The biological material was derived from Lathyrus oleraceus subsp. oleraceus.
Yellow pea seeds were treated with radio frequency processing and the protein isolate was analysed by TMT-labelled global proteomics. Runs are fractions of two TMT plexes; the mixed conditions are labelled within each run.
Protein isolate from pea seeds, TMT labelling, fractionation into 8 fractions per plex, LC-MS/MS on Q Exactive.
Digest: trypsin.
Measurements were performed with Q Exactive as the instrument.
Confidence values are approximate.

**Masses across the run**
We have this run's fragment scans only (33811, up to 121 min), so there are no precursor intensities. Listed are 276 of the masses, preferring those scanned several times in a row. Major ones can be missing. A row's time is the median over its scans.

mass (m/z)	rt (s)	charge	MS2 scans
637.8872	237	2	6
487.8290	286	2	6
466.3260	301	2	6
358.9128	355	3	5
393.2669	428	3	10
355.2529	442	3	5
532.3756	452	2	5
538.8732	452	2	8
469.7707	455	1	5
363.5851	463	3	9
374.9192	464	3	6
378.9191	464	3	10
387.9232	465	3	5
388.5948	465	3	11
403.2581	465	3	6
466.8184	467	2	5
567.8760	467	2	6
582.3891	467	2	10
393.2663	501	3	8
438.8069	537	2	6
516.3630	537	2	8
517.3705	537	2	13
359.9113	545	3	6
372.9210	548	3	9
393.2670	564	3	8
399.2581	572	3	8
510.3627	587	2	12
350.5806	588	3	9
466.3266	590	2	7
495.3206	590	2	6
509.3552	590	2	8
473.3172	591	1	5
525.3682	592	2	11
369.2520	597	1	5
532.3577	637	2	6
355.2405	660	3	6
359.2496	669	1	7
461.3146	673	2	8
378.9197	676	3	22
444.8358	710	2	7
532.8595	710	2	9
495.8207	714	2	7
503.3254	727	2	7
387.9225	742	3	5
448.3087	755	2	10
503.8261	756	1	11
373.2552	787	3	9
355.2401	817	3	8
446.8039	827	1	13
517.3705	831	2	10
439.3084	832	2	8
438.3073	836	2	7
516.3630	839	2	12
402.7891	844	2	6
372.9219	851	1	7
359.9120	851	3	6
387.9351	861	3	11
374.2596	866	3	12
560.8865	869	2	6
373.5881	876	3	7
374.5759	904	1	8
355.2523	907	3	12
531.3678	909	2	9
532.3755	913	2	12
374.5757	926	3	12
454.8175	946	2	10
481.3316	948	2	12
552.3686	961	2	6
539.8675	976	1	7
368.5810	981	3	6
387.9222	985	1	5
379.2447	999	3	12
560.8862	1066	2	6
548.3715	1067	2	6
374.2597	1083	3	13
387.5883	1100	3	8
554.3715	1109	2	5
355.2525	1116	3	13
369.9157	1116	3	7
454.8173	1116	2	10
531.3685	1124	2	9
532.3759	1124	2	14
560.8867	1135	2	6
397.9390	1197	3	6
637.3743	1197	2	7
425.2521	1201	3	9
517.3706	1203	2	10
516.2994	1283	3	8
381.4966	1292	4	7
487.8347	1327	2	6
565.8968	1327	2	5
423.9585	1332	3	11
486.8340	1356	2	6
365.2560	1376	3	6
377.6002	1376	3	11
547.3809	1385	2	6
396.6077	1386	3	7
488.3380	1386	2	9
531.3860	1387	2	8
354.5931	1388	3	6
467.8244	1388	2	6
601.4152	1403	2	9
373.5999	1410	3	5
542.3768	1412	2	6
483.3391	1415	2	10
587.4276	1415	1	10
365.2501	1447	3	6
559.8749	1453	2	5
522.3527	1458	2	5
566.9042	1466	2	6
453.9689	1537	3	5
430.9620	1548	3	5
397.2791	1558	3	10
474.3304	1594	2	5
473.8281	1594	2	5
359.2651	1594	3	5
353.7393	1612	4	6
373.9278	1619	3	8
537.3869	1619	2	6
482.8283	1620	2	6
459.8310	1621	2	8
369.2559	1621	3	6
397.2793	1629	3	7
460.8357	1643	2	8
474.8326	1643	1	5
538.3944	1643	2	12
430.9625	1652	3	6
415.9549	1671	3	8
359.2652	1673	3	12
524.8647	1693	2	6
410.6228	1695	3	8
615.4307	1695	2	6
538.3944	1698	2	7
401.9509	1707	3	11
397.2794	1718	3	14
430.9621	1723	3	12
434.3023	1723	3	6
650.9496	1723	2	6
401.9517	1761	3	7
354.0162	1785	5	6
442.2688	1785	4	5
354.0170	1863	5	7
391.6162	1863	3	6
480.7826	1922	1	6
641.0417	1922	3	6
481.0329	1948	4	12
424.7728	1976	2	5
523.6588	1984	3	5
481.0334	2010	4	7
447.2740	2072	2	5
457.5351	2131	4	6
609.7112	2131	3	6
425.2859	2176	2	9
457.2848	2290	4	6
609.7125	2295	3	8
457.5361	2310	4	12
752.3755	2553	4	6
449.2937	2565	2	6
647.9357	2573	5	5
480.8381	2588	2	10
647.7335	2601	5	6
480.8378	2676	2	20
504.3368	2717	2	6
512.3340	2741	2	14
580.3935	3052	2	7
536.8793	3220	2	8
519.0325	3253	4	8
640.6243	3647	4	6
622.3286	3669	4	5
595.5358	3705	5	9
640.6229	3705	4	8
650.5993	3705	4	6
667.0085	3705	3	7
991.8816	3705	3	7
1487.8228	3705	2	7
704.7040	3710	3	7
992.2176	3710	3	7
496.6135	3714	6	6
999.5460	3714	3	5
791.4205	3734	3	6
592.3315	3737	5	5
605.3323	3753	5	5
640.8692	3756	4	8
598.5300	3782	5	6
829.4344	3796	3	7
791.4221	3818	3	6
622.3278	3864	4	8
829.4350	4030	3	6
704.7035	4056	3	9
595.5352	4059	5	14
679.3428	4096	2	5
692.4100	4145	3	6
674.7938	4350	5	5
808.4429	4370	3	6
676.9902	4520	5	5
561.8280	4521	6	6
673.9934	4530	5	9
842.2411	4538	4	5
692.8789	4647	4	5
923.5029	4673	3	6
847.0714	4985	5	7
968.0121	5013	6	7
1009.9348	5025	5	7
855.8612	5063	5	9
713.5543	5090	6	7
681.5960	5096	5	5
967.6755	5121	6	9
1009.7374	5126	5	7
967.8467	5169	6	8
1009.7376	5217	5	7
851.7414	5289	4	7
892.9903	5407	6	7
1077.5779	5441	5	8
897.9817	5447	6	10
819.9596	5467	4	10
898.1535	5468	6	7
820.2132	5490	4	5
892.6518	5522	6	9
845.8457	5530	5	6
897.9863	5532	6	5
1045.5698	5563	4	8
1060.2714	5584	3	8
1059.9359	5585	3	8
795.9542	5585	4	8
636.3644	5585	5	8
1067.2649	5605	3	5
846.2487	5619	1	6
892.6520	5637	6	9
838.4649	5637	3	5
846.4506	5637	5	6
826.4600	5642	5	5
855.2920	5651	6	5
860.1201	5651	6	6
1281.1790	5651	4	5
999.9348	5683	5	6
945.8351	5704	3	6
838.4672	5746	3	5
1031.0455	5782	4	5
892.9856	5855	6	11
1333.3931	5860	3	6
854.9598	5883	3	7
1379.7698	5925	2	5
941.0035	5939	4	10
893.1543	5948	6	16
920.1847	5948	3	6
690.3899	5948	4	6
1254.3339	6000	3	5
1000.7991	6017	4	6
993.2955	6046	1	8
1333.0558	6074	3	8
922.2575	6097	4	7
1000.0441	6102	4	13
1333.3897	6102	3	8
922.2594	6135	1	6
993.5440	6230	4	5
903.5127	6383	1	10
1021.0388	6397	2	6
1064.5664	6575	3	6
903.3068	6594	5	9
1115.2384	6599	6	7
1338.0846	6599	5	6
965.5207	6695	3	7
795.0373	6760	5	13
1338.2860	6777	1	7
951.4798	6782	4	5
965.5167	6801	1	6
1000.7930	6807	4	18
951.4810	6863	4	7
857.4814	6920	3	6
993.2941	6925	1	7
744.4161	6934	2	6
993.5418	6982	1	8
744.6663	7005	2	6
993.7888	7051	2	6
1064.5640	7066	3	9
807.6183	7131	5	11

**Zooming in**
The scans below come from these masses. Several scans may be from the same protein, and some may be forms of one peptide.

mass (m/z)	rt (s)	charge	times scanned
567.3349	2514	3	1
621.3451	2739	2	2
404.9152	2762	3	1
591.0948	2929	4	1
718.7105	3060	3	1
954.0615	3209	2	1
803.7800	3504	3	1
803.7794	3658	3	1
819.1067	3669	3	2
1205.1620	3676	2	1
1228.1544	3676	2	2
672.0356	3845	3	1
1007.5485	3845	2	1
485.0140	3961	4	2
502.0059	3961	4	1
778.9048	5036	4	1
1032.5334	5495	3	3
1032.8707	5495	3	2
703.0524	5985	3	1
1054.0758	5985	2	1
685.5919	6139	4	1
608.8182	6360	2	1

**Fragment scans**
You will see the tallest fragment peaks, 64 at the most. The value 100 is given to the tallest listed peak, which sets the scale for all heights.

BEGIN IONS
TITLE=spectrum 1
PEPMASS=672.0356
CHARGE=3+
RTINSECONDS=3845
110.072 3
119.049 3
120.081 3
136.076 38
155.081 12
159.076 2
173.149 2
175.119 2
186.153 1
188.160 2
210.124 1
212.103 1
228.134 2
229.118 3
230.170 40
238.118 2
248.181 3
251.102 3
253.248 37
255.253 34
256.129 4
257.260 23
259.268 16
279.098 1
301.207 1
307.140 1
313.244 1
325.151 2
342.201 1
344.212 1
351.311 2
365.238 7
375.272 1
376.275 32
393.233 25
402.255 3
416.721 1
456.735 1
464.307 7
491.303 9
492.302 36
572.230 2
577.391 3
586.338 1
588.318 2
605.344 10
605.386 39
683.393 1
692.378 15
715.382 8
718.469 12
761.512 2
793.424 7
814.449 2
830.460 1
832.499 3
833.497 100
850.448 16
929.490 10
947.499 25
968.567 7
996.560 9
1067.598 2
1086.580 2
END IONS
Proposed peptide: (tmt)-YVLLDYAPGTSNDK(tmt)
Assignment confidence: 99%
Competing matches: none in contention
Source protein: Albumin-2 (P08688)
What each peak is:
b5 833.497
cleaved tag 230.170
b3 605.386
imm Y 136.076
b2 492.302
y1 376.275
y7 947.499
b1 393.233
y6 850.448
y4 692.378
int. PG 155.081
b4 718.469
y3 605.344
y7-H2O 929.490
y2 491.303
b6 996.560
a1 365.238
a2 464.307
y5 793.424
a6 968.567
int. PGT 256.129
int. DY-CO 251.102
a3 577.391
int. LD 229.118
int. PGT-H2O 238.118
int. PGTSND 572.230
y3-NH3 588.318
int. GT 159.076
b7 1067.598
int. LLD 342.201
y6-H2O^2 416.721
int. DY 279.098

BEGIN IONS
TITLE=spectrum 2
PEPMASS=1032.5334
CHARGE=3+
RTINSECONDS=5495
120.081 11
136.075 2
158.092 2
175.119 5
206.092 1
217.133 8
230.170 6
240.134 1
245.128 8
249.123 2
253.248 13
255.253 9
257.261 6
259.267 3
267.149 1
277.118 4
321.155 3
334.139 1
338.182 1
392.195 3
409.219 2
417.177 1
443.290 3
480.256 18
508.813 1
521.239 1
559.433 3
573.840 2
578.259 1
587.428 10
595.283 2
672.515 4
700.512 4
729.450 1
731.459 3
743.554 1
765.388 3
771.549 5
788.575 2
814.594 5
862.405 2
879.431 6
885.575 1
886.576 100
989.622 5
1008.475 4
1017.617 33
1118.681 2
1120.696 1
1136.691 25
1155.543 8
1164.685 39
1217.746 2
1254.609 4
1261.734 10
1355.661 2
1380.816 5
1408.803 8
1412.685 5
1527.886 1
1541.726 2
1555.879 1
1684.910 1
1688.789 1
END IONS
Proposed peptide: unknown

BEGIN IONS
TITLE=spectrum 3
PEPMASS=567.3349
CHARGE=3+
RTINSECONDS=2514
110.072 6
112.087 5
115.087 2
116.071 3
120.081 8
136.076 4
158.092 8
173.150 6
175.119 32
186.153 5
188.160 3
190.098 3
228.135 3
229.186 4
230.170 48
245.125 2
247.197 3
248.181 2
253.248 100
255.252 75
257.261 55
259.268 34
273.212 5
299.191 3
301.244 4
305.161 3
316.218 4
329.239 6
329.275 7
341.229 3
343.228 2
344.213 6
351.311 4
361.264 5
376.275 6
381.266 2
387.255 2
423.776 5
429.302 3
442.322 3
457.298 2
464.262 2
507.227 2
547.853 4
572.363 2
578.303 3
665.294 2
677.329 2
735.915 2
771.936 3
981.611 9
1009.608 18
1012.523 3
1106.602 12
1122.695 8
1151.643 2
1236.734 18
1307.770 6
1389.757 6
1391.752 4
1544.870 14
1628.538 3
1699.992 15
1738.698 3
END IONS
Proposed peptide: (tmt)-TK(tmt)TGYINAAFR
Assignment confidence: 99%
Competing matches: none in contention
Source protein: Albumin-2 (P08688)
What each peak is:
cleaved tag 230.170
y1 175.119
b5 1009.608
b7 1236.734
parent 1699.992
a5 981.611
y1-NH3 158.092
b6 1122.695
imm F 120.081
b8 1307.770
imm R-NH3 112.087
b4^2 423.776
imm Y 136.076
y5 578.303
y2-NH3 305.161
y9 1012.523
y4 464.262

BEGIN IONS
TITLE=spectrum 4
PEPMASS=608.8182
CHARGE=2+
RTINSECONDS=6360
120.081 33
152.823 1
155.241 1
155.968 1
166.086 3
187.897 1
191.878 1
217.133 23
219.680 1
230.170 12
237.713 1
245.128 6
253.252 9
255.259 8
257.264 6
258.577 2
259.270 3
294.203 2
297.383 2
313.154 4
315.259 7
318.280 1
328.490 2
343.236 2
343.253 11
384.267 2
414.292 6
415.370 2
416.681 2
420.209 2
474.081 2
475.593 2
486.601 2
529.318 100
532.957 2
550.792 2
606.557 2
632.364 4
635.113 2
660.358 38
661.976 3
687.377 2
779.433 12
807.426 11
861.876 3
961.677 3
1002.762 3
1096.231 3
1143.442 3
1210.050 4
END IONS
Proposed peptide: (tmt)-IADMFPFF
Assignment confidence: 99%
Competing matches: none in contention
Source protein: Albumin-2 (P08688)
What each peak is:
b3 529.318
b4 660.358
imm F 120.081
int. FP-CO 217.133
cleaved tag 230.170
a5 779.433
b1 343.253
b5 807.426
a1 315.259
b2 414.292
int. FP 245.128
y2 313.154
a4 632.364
y1 166.086

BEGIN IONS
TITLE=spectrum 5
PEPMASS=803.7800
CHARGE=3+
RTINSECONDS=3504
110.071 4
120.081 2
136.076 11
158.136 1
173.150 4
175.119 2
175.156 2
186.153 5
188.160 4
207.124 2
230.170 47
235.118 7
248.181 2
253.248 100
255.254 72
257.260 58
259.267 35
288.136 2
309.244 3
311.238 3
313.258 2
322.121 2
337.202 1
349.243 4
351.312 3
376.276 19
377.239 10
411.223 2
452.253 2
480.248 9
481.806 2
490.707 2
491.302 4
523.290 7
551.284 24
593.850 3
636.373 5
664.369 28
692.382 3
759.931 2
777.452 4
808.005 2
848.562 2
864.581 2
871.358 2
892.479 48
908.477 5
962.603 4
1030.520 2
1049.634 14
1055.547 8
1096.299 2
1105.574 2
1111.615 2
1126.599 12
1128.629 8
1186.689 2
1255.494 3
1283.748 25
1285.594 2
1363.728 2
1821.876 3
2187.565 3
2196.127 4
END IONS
Proposed peptide: [+229.1629]-FCALIDYAPHSNK[+229.1629]DK[+229.1629]
Assignment confidence: 90%
Competing matches: none in contention
Source protein: Albumin-2 (P08688)
What each peak is:
b6 892.479
cleaved tag 230.170
b4 664.369
y7 1283.748
b3 551.284
y1 376.276
y5 1049.634
imm Y 136.076
b1 377.239
b2 480.248
b7 1055.547
a3 523.290
a4 636.373
int. PHSNK[+229.1629]D 908.477
a1 349.243
imm H 110.071
b5 777.452
y4 962.603
y2 491.302
y6^2 593.850
y6 1186.689
y3 848.562
a2 452.253
y4^2 481.806
imm F 120.081
int. CAL 288.136

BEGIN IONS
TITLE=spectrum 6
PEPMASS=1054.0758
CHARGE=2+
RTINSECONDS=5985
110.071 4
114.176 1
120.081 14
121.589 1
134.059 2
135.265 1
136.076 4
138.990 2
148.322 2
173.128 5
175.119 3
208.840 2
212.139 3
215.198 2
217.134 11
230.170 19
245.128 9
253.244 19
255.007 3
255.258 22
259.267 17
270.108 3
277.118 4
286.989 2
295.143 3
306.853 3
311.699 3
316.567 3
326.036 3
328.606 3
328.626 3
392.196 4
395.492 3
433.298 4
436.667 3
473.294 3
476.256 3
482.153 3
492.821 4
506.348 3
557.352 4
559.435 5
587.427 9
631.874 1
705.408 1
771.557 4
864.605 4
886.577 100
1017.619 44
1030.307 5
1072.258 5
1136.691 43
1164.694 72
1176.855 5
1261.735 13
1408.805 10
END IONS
Proposed peptide: (tmt)-K(tmt)IADMFPFFEGTVF
Assignment confidence: 95%
Competing matches: none in contention
Source protein: Albumin-2 (P08688)
What each peak is:
b4 886.577
b6 1164.694
b5 1017.619
a6 1136.691
cleaved tag 230.170
imm F 120.081
b7 1261.735
int. FP-CO 217.134
b8 1408.805
int. FP 245.128
b1 587.427
a1 559.435
int. FE 277.118
int. FPF 392.196
b3 771.557
int. FF 295.143

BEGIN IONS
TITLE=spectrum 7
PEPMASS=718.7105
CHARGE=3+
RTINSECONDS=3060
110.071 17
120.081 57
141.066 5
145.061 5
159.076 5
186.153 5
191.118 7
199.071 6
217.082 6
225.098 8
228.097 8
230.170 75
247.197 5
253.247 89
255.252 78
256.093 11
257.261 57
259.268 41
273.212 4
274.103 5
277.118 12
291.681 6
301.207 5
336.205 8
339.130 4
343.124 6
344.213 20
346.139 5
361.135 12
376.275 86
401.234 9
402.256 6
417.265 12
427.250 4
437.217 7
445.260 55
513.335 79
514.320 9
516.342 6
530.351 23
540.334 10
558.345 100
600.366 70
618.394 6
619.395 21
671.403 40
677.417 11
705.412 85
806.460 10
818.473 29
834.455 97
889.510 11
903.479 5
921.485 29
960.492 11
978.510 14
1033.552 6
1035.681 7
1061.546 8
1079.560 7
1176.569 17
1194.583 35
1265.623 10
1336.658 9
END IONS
Proposed peptide: (tmt)-NTIFESGTDAAFASHK(tmt)
Assignment confidence: 99%
Competing matches: none in contention
Source protein: Albumin-2 (P08688)
What each peak is:
b3 558.345
b5 834.455
y1 376.275
b4 705.412
y2 513.335
cleaved tag 230.170
y3 600.366
imm F 120.081
b2 445.260
y4 671.403
b9 1194.583
b6 921.485
y5 818.473
a3 530.351
b1 344.213
b9-H2O 1176.569
imm H 110.071
b7 978.510
int. SGTD 361.135
int. FE 277.118
a2 417.265
int. ESG-H2O 256.093
y6 889.510
b7-H2O 960.492
a4 677.417
a5 806.460
b10 1265.623
b3-H2O 540.334
b11 1336.658
y4^2 336.205
b8-H2O 1061.546
int. SH 225.098
b8 1079.560
int. ES 217.082
y3-H2O^2 291.681
int. ES-H2O 199.071
int. ESG 274.103
int. GT 159.076
int. GT-H2O 141.066
int. SG 145.061
b6-H2O 903.479
b2-H2O 427.250

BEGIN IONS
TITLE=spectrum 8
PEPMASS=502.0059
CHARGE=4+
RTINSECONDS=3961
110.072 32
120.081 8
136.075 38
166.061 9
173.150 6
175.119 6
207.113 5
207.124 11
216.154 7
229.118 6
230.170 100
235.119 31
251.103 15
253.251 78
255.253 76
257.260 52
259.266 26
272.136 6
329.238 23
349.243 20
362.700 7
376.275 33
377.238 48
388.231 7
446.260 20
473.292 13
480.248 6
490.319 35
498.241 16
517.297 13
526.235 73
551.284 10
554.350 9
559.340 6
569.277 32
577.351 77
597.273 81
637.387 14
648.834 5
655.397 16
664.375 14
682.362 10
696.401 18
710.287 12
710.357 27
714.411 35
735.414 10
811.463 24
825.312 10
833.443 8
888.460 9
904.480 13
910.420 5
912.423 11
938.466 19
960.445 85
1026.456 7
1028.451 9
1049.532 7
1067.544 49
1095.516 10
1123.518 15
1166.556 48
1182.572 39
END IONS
Proposed peptide: (tmt)-FC(mmts)ALIDYAPHSNK(tmt) with a sodium ion in place of a proton (+21.982 Da); the site is not settled
Assignment confidence: 40%
Competing matches: none in contention
Source protein: Albumin-2 (P08688), if the peptide is right
What each peak is:
cleaved tag 230.170
b6 960.445
b3 597.273
y3 577.351
b2 526.235
b1 377.238
y8 1182.572
imm Y 136.075
y4 714.411
y2 490.319
y1 376.275
a3 569.277
imm H 110.072
int. PH 235.119
b4 710.357
y5 811.463
a1 349.243
y4-H2O 696.401
a2 498.241
b7 1123.518
int. ID[+21.9819] 251.103
y2-NH3 473.292
int. PH-CO 207.124
a4 682.362
a7 1095.516
imm F 120.081
y3-H2O 559.340

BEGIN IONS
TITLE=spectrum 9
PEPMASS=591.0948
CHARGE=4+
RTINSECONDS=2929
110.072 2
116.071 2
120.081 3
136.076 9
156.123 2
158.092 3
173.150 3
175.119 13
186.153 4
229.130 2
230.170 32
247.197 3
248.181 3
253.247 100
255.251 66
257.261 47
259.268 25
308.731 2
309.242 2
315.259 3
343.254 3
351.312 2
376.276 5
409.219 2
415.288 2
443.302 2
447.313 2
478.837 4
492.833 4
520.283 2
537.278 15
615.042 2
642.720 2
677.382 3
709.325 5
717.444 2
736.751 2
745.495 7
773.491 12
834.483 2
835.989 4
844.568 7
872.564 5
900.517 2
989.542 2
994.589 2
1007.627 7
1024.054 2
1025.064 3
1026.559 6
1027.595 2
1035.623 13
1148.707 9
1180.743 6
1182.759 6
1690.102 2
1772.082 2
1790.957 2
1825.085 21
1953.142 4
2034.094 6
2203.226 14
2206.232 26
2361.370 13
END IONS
Proposed peptide: (tmt)-GK(tmt)EVYLFK(tmt)GDQYAR
Assignment confidence: 99%
Competing matches: none in contention
Source protein: Albumin-2 (P08688)
What each peak is:
cleaved tag 230.170
b10 1825.085
y4 537.278
y1 175.119
b5 1035.623
b3 773.491
b6 1148.707
imm Y 136.076
a5 1007.627
a4 844.568
a3 745.495
b4 872.564
y6 709.325
b11 1953.142
y1-NH3 158.092
imm F 120.081
int. FK(tmt)GD 677.382
y3 409.219
y2-NH3 229.130

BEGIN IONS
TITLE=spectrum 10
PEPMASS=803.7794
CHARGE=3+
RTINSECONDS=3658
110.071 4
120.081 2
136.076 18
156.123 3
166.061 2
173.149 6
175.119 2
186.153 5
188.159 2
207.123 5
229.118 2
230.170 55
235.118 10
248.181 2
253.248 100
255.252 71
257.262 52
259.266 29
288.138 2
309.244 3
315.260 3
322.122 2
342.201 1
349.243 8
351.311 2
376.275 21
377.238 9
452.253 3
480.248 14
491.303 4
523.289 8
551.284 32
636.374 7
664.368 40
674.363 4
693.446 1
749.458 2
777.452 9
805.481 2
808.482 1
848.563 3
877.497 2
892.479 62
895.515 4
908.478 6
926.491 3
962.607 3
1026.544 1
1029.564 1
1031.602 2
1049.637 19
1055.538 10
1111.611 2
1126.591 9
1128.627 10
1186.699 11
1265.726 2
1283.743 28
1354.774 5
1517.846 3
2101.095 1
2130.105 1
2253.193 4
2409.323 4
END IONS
Same precursor as scan 5, but 3 min later. Recurring here: scan 5's b7, y1, y2, y3, y4, y5, y6 and y7.
Proposed peptide: [+229.1629]-FCALIDYAPHSNK[+229.1629]DK[+229.1629]
Assignment confidence: 90%
Competing matches: none in contention
Source protein: Albumin-2 (P08688)
What each peak is:
b6 892.479
cleaved tag 230.170
b4 664.368
b3 551.284
y7 1283.743
y1 376.275
y5 1049.637
imm Y 136.076
b2 480.248
y6 1186.699
b7 1055.538
int. PH 235.118
b1 377.238
b8 1126.591
b5 777.452
a1 349.243
a3 523.289
a4 636.374
int. PHSNK[+229.1629]D 908.478
y8 1354.774
int. PH-CO 207.123
y2 491.303
imm H 110.071
parent 2409.323
int. SNK[+229.1629]D 674.363
a2 452.253
y3 848.563
y9 1517.846
y4 962.607
int. ID 229.118
imm F 120.081
y7-H2O 1265.726
int. CAL 288.138
a5 749.458
int. LID 342.201

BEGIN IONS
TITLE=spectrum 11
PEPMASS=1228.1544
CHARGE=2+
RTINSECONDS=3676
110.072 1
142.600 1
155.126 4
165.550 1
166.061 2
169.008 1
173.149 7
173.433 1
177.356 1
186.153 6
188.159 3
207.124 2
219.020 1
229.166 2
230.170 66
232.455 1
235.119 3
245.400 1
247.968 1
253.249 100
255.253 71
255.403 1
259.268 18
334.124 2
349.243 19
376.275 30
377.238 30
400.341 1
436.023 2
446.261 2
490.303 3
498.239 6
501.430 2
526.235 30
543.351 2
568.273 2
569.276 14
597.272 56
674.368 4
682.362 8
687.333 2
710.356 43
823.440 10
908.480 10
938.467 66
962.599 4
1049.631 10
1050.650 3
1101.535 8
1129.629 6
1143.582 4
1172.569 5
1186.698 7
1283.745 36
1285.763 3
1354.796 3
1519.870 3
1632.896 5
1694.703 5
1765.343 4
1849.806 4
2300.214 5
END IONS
Compared with scan 5, this peptide measures about 45.98 Da heavier. Shared peaks include scan 5's b1, y1, y4, y5, y6 and y7. Shifted by that mass: scan 5's b2 to 526.235, b3 to 597.272, b4 to 710.356, b5 to 823.440, b6 to 938.467.
Proposed peptide: [+229.1629]-FC[+45.9877]ALIDYAPHSNK[+229.1629]DK[+229.1629]
Assignment confidence: 90%
Competing matches: none in contention
Source protein: Albumin-2 (P08688)
What each peak is:
b6 938.467
cleaved tag 230.170
b3 597.272
b4 710.356
y7 1283.745
y1 376.275
b1 377.238
b2 526.235
a1 349.243
a3 569.276
int. PHSNK[+229.1629]D 908.480
y5 1049.631
b5 823.440
a4 682.362
b7 1101.535
y6 1186.698
a2 498.239
b8 1172.569
int. SNK[+229.1629]D 674.368
y4 962.599
int. PH 235.119
int. PH-CO 207.124
int. C[+45.9877]AL 334.124
imm H 110.072

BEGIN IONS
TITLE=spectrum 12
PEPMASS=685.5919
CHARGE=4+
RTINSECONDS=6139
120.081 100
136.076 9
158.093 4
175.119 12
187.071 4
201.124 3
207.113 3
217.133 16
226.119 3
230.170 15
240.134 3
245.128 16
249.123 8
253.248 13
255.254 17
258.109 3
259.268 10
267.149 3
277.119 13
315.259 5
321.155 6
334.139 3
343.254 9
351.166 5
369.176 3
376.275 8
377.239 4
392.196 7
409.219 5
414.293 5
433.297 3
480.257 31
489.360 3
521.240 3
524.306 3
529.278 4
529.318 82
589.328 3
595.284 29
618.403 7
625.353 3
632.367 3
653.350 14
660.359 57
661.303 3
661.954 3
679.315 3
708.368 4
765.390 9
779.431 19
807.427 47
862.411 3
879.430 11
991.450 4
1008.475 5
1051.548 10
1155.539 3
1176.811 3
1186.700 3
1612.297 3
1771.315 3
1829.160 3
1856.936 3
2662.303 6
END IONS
Relative to scan 4, the neutral mass is about 1522.72 Da heavier. Shared peaks include that scan's b1, b2, b3, b4 and b5.
Proposed peptide: (tmt)-IADMFPFFEGTVFENGIDAAYR
Assignment confidence: 99%
Competing matches: none in contention
Source protein: Albumin-2 (P08688)
What each peak is:
imm F 120.081
b3 529.318
b4 660.359
b5 807.427
y4 480.257
y5 595.284
a5 779.431
int. FP-CO 217.133
int. FP 245.128
cleaved tag 230.170
int. FE 277.119
y1 175.119
y8 879.430
b7 1051.548
imm Y 136.076
y7 765.390
b1 343.254
int. FE-CO 249.123
y3-NH3 392.196
y2-NH3 321.155
a1 315.259
y3 409.219
y9 1008.475
b2 414.293
y9-NH3 991.450
int. AD 187.071
y1-NH3 158.093
y6 708.368
y10 1155.539
int. TV 201.124
a4 632.367
int. PFFE 521.240
y8-NH3 862.411
int. FEG 334.139
int. DAA 258.109

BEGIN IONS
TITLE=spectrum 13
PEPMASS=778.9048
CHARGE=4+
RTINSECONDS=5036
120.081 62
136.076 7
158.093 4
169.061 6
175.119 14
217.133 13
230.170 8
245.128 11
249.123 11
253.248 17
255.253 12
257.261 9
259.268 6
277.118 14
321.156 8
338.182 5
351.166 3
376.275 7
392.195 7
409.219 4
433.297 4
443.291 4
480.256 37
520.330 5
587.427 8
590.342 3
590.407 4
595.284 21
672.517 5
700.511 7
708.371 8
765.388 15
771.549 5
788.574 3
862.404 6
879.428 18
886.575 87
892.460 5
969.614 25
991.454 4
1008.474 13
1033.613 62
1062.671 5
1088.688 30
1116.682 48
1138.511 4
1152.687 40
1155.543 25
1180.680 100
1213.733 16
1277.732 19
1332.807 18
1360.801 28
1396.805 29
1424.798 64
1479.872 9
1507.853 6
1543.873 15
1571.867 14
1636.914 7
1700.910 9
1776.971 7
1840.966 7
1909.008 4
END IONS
Compared with scan 12, this peptide measures about 373.25 Da heavier. The peaks in common include that scan's y3, y4, y5, y6, y7, y8, y9 and y10. Shifted by that mass: scan 12's b4 to 1033.613 (b5 here), b5 to 1180.680 (b6 here), b7 to 1424.798 (b8 here).
Proposed peptide: (tmt)-K(tmt)IADM(ox)FPFFEGTVFENGIDAAYR
Assignment confidence: 99%
Competing matches: none in contention
Source protein: Albumin-2 (P08688)
What each peak is:
b6 1180.680
b4 886.575
b8 1424.798
imm F 120.081
b5 1033.613
b6-CH4SO 1116.682
a6 1152.687
y4 480.256
a8 1396.805
b8-CH4SO 1360.801
b5-CH4SO 969.614
y10 1155.543
y5 595.284
b7 1277.732
y8 879.428
b7-CH4SO 1213.733
y7 765.388
a9 1543.873
b9 1571.867
y1 175.119
int. FE 277.118
y9 1008.474
int. FP-CO 217.133
int. FP 245.128
int. FE-CO 249.123
b10 1700.910
y6 708.371
b1 587.427
cleaved tag 230.170
y2-NH3 321.156
b12-H2O 1840.966
imm Y 136.076
y3-NH3 392.195
b2 700.511
b10-CH4SO 1636.914
y8-NH3 862.404
a2 672.517
b3 771.549
y2 338.182
y9-NH3 991.454
y3 409.219
y1-NH3 158.093
y10-NH3 1138.511

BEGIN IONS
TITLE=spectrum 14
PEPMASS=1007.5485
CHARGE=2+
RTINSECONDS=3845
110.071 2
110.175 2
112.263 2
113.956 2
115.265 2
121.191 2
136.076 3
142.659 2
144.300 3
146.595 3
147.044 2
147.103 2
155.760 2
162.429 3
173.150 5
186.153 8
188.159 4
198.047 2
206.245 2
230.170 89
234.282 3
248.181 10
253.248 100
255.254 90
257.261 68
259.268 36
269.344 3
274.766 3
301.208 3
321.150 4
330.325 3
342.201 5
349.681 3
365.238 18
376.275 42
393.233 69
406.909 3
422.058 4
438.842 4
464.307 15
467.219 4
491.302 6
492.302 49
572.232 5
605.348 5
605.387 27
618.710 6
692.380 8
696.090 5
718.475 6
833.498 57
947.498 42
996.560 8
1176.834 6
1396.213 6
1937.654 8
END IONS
Same neutral mass as scan 1, at another charge and at about the same time. Recurring here: that scan's b4, b5, b6, y1, y2, y3, y4 and y7.
Proposed peptide: (tmt)-YVLLDYAPGTSNDK(tmt)
Assignment confidence: 99%
Competing matches: none in contention
Source protein: Albumin-2 (P08688)
What each peak is:
cleaved tag 230.170
b1 393.233
b5 833.498
b2 492.302
y1 376.275
y7 947.498
b3 605.387
a1 365.238
a2 464.307
b6 996.560
y4 692.380
b4 718.475
y2 491.302
int. PGTSND 572.232
y3 605.348
int. LLD 342.201
imm Y 136.076

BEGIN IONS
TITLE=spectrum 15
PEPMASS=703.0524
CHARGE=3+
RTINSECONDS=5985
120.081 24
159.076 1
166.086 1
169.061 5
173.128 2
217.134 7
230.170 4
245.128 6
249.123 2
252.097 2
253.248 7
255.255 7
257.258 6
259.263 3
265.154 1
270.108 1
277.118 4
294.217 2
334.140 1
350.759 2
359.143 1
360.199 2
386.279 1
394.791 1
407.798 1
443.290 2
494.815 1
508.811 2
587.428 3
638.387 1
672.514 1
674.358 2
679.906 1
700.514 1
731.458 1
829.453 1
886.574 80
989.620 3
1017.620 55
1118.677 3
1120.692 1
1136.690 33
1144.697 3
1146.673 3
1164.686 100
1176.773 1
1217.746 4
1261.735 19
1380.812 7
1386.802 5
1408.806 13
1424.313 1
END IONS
Same neutral mass as scan 6, at another charge and at about the same time. Recurring here: scan 6's b1, b4, b5, b6, b7 and b8.
Proposed peptide: (tmt)-K(tmt)IADMFPFFEGTVF
Assignment confidence: 99%
Competing matches: none in contention
Source protein: Albumin-2 (P08688)
What each peak is:
b6 1164.686
b4 886.574
b5 1017.620
a6 1136.690
imm F 120.081
b7 1261.735
b8 1408.806
a8 1380.812
int. FP-CO 217.134
int. FP 245.128
cleaved tag 230.170
int. FE 277.118
b1 587.428
a5 989.620
b6-H2O 1146.673
int. FE-CO 249.123
b2^2 350.759
b1^2 294.217
y1 166.086
y2 265.154
b2 700.514
a2 672.514
int. FEG 334.140
int. GT 159.076
b3^2 386.279

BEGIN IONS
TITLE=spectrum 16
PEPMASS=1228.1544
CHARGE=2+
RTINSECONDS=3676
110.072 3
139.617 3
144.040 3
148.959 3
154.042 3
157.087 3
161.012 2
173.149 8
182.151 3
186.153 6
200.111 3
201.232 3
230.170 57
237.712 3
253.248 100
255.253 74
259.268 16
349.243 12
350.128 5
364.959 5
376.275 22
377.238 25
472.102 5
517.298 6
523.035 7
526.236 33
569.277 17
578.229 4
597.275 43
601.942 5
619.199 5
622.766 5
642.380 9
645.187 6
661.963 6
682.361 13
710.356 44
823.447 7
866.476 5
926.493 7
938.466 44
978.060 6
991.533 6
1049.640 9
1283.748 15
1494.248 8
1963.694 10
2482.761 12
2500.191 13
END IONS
Same precursor as scan 11 and at about the same time. Shared peaks include scan 11's b2, b3, b4, b5, b6, y1, y5 and y7.
Proposed peptide: [+229.1629]-FC[+45.9877]ALIDYAPHSNK[+229.1629]DK[+229.1629]
Assignment confidence: 90%
Competing matches: none in contention
Source protein: Albumin-2 (P08688)
What each peak is:
cleaved tag 230.170
b4 710.356
b6 938.466
b3 597.275
b2 526.236
b1 377.238
y1 376.275
a3 569.277
y7 1283.748
a4 682.361
a1 349.243
y7^2 642.380
y5 1049.640
b5 823.447
imm H 110.072

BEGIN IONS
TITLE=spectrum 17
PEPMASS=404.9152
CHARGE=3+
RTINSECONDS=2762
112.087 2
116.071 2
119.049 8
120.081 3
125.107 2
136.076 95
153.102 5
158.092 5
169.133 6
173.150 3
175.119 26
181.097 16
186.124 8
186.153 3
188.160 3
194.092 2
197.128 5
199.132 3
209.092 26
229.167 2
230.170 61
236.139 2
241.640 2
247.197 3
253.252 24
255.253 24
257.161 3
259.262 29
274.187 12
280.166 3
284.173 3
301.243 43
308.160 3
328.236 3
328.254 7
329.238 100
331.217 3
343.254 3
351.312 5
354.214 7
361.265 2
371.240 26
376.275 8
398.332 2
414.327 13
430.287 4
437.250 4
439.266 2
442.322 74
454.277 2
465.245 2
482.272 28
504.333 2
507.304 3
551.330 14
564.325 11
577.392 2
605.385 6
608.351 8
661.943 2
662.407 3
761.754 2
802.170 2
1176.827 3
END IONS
Proposed peptide: (tmt)-VLYGPT(-h2o)PVR
Assignment confidence: 90%
Competing matches: none in contention
Source protein: Albumin-2 (P08688)
What each peak is:
b1 329.238
imm Y 136.076
b2 442.322
cleaved tag 230.170
a1 301.243
y1 175.119
y3 371.240
int. PT(-h2o) 181.097
y5 551.330
a2 414.327
y2 274.187
y6 608.351
y3^2 186.124
y3-NH3 354.214
b3 605.385
int. PV-CO 169.133
int. PT(-h2o)-CO 153.102
y1-NH3 158.092
int. PV 197.128
y4-NH3 437.250
b4 662.407
y2-NH3 257.161
int. T(-h2o)PV 280.166
a3 577.392
y4 454.277
imm R-NH3 112.087

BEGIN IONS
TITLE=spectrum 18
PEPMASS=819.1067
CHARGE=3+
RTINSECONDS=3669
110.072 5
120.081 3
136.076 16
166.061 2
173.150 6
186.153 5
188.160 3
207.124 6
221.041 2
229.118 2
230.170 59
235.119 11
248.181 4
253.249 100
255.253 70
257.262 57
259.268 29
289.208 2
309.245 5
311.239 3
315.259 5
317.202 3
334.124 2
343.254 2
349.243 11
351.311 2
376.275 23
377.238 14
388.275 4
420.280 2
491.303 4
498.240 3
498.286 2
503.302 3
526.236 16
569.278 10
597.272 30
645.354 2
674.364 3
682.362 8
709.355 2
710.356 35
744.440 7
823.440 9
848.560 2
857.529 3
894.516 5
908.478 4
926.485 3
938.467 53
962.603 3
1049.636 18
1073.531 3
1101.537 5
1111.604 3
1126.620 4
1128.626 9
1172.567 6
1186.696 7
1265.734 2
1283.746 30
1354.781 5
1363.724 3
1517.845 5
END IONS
The same neutral mass as scan 11, in a different charge state and at about the same time. Shared peaks include scan 11's b6, b7, b8, y1, y4, y5, y6 and y7.
Proposed peptide: [+229.1629]-FC[+45.9877]ALIDYAPHSNK[+229.1629]DK[+229.1629]
Assignment confidence: 90%
Competing matches: none in contention
Source protein: Albumin-2 (P08688)
What each peak is:
cleaved tag 230.170
b6 938.467
b4 710.356
b3 597.272
y7 1283.746
y1 376.275
y5 1049.636
b2 526.236
imm Y 136.076
b1 377.238
a1 349.243
int. PH 235.119
a3 569.278
b5 823.440
a4 682.362
y6 1186.696
int. PH-CO 207.124
b8 1172.567
b7 1101.537
imm H 110.072
y8 1354.781
y9 1517.845
int. PHSNK[+229.1629]D 908.478
y2 491.303
y4 962.603
a2 498.240
imm F 120.081
int. SNK[+229.1629]D 674.364
a7 1073.531
y7-H2O 1265.734
y3 848.560
int. ID 229.118
int. C[+45.9877]AL 334.124
int. C[+45.9877]A 221.041

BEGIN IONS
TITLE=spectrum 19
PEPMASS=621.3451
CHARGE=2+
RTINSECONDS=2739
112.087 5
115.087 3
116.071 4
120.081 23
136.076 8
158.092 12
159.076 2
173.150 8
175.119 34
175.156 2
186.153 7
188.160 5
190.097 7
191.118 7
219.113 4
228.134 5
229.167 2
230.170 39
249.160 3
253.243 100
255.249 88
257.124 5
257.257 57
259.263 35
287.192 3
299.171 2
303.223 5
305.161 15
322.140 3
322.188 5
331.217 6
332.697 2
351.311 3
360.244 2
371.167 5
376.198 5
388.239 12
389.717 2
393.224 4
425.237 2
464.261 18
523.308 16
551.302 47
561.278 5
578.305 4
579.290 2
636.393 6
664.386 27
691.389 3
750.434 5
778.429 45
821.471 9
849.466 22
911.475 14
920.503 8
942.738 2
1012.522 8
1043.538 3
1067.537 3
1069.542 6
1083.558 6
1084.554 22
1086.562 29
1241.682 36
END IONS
Compared with scan 3, this peptide measures about 458.31 Da lighter. The peaks in common include scan 3's y1, y4 and y5. Moved by the same mass: that scan's b5 to 551.302 (b3 here), b6 to 664.386 (b4 here), b7 to 778.429 (b5 here), b8 to 849.466 (b6 here).
Proposed peptide: (tmt)-TGYINAAFR
Assignment confidence: 99%
Competing matches: none in contention
Source protein: Albumin-2 (P08688)
What each peak is:
b3 551.302
b5 778.429
cleaved tag 230.170
parent 1241.682
y1 175.119
b4 664.386
imm F 120.081
b6 849.466
y4 464.261
a3 523.308
y2-NH3 305.161
y8 911.475
y1-NH3 158.092
b2 388.239
a6 821.471
b7 920.503
imm Y 136.076
a4 636.393
b1 331.217
y2 322.188
y5-NH3 561.278
int. NAA 257.124
a1 303.223
a5 750.434
y3-NH3 376.198
imm R-NH3 112.087
y5 578.305
y3 393.224
y6 691.389
a2 360.244
int. INA 299.171

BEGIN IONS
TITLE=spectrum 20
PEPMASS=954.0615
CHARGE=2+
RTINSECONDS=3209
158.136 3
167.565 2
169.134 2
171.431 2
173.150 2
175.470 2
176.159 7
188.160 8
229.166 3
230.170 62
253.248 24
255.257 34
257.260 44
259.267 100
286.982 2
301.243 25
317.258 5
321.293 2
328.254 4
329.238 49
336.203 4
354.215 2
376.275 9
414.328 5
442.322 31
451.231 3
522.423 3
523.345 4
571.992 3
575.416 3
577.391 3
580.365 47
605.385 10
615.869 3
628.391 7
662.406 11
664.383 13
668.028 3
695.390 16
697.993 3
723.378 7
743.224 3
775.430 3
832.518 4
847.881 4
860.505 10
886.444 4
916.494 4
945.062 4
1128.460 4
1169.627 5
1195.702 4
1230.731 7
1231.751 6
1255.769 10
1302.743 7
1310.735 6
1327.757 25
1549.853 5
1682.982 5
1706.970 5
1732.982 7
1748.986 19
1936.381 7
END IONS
Against scan 17, the neutral mass is about 694.38 Da heavier. Recurring here: that scan's b1, b2, b3 and b4. Shifted by that mass: that scan's y6 to 1302.743 (y10 here).
Proposed peptide: (tmt)-VLYGPTPVRDGFK(tmt)
Assignment confidence: 99%
Competing matches: none in contention
Source protein: Albumin-2 (P08688)
What each peak is:
cleaved tag 230.170
b1 329.238
y3 580.365
b2 442.322
b10 1327.757
a1 301.243
y4 695.390
b10^2 664.383
b4 662.406
b6 860.505
b3 605.385
y1 376.275
y10 1302.743
b10-NH3 1310.735
a2 414.328
parent-H2O^2 945.062
b9-NH3 1195.702
y2 523.345
a3 577.391

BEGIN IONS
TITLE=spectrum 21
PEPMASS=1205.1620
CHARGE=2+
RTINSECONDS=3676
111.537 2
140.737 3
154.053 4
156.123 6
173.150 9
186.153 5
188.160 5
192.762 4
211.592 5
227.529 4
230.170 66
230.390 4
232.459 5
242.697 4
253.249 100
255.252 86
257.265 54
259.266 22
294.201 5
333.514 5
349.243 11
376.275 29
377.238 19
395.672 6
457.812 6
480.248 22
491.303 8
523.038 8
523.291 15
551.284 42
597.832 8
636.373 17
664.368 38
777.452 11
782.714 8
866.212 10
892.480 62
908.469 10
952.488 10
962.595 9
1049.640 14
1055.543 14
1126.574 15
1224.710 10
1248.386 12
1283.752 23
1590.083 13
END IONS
Same neutral mass as scan 10, in a different charge state and at about the same time. Recurring here: scan 10's b6, b7, b8, y1, y2, y4, y5 and y7.
Proposed peptide: [+229.1629]-FCALIDYAPHSNK[+229.1629]DK[+229.1629]
Assignment confidence: 90%
Competing matches: none in contention
Source protein: Albumin-2 (P08688)
What each peak is:
cleaved tag 230.170
b6 892.480
b3 551.284
b4 664.368
y1 376.275
y7 1283.752
b2 480.248
b1 377.238
a4 636.373
a3 523.291
b8 1126.574
y5 1049.640
b7 1055.543
b5 777.452
a1 349.243
y4 962.595
y2 491.303

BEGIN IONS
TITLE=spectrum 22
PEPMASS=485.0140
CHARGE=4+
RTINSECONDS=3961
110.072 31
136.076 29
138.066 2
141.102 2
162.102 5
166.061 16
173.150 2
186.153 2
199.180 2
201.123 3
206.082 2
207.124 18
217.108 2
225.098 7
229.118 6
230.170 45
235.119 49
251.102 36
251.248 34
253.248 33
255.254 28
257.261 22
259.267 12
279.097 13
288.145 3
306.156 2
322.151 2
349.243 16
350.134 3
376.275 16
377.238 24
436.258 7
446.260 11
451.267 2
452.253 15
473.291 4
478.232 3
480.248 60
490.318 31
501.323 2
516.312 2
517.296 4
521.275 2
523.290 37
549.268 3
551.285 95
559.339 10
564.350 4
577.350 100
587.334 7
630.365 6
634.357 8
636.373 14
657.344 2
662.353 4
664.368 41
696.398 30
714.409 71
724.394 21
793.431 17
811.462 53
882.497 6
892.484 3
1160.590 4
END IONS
Against scan 21, this peptide measures about 472.28 Da lighter. Shared peaks include scan 21's b1, b2, b3, b4, b6 and y1. Moved by the same mass: that scan's y4 to 490.318 (y2 here), y5 to 577.350 (y3 here), y7 to 811.462 (y5 here).
Proposed peptide: [+229.1629]-FCALIDYAPHSNK[+229.1629]
Assignment confidence: 90%
Competing matches: none in contention
Source protein: Albumin-2 (P08688)
What each peak is:
y3 577.350
b3 551.285
y4 714.409
b2 480.248
y5 811.462
int. PH 235.119
cleaved tag 230.170
b4 664.368
y7^2 523.290
int. DY-CO 251.102
imm H 110.072
y2 490.318
y4-H2O 696.398
imm Y 136.076
b1 377.238
int. PH-CO 207.124
y1 376.275
a1 349.243
a2 452.253
a4 636.373
int. DY 279.097
y3-H2O 559.339
int. HS 225.098
y6 882.497
int. ID 229.118
y2-NH3 473.291
y8 1160.590
int. DYA 350.134
b6 892.484
int. ID-CO 201.123
int. PHS 322.151
int. APH 306.156

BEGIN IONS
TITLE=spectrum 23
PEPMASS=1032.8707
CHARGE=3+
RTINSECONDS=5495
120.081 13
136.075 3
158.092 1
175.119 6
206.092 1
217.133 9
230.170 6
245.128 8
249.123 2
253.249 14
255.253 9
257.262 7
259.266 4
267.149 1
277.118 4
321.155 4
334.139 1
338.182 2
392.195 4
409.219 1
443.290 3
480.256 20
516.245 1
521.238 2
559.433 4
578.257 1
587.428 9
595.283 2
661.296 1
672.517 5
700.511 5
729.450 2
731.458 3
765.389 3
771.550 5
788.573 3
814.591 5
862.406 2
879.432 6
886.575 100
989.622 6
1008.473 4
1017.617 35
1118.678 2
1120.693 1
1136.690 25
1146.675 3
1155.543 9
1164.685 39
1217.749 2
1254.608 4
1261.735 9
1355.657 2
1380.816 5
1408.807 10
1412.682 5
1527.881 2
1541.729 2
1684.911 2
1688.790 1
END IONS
Against scan 13, the neutral mass is about 16.00 Da lighter. Shared peaks include that scan's y2, y3, y4, y5, y7, y8, y9 and y10. Moved by the same mass: that scan's b5 to 1017.617, b6 to 1164.685, b7 to 1261.735, b8 to 1408.807, b10 to 1684.911.
Proposed peptide: (tmt)-K(tmt)IADMFPFFEGTVFENGIDAAYR
Assignment confidence: 99%
Competing matches: none in contention
Source protein: Albumin-2 (P08688)
What each peak is:
b4 886.575
b6 1164.685
b5 1017.617
a6 1136.690
y4 480.256
imm F 120.081
b8 1408.807
b1 587.428
int. FP-CO 217.133
b7 1261.735
y10 1155.543
int. FP 245.128
cleaved tag 230.170
y8 879.432
y1 175.119
a5 989.622
y13 1412.682
b3 771.550
a2 672.517
a8 1380.816
b2 700.511
y9 1008.473
int. FE 277.118
y3-NH3 392.195
y2-NH3 321.155
y11 1254.608
a1 559.433
y7 765.389
b6-H2O 1146.675
imm Y 136.075
int. FE-CO 249.123
y5 595.283
y14 1541.729
y2 338.182
b10 1684.911
y8-NH3 862.406
y12 1355.657
int. PFFE 521.238
y1-NH3 158.092
y3 409.219
y15 1688.790
int. FEG 334.139
y5-NH3 578.257

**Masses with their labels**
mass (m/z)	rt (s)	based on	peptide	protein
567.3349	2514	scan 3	(tmt)-TK(tmt)TGYINAAFR	Albumin-2 (P08688)
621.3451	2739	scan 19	(tmt)-TGYINAAFR	Albumin-2 (P08688)
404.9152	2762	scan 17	(tmt)-VLYGPT(-h2o)PVR	Albumin-2 (P08688)
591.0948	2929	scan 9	(tmt)-GK(tmt)EVYLFK(tmt)GDQYAR	Albumin-2 (P08688)
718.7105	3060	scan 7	(tmt)-NTIFESGTDAAFASHK(tmt)	Albumin-2 (P08688)
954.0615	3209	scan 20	(tmt)-VLYGPTPVRDGFK(tmt)	Albumin-2 (P08688)
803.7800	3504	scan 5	[+229.1629]-FCALIDYAPHSNK[+229.1629]DK[+229.1629]	Albumin-2 (P08688)
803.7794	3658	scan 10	[+229.1629]-FCALIDYAPHSNK[+229.1629]DK[+229.1629]	Albumin-2 (P08688)
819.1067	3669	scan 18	[+229.1629]-FC[+45.9877]ALIDYAPHSNK[+229.1629]DK[+229.1629]	Albumin-2 (P08688)
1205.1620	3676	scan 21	[+229.1629]-FCALIDYAPHSNK[+229.1629]DK[+229.1629]	Albumin-2 (P08688)
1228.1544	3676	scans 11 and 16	[+229.1629]-FC[+45.9877]ALIDYAPHSNK[+229.1629]DK[+229.1629]	Albumin-2 (P08688)
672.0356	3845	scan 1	(tmt)-YVLLDYAPGTSNDK(tmt)	Albumin-2 (P08688)
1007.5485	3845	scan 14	(tmt)-YVLLDYAPGTSNDK(tmt)	Albumin-2 (P08688)
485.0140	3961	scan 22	[+229.1629]-FCALIDYAPHSNK[+229.1629]	Albumin-2 (P08688)
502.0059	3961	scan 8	(tmt)-FC(mmts)ALIDYAPHSNK(tmt) with a sodium ion in place of a proton (+21.982 Da); the site is not settled (only a guess)	Albumin-2 (P08688), if the peptide is right
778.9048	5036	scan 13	(tmt)-K(tmt)IADM(ox)FPFFEGTVFENGIDAAYR	Albumin-2 (P08688)
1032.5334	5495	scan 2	unknown	-
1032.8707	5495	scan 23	(tmt)-K(tmt)IADMFPFFEGTVFENGIDAAYR	Albumin-2 (P08688)
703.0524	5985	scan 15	(tmt)-K(tmt)IADMFPFFEGTVF	Albumin-2 (P08688)
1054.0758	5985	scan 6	(tmt)-K(tmt)IADMFPFFEGTVF	Albumin-2 (P08688)
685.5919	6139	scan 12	(tmt)-IADMFPFFEGTVFENGIDAAYR	Albumin-2 (P08688)
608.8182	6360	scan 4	(tmt)-IADMFPFF	Albumin-2 (P08688)

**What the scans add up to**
- Scans 1, 3, 4, 5, 6, 7, 9, 10, 11, 12, 13, 14, 15, 16, 17, 18, 19, 20, 21, 22 and 23: 13 peptides of Albumin-2 (P08688). These scans cover residues 2-12, 27-53, 83-97, 104-126, 130-143 and 168-183 of its 231 residues. Scan 8 may belong here too.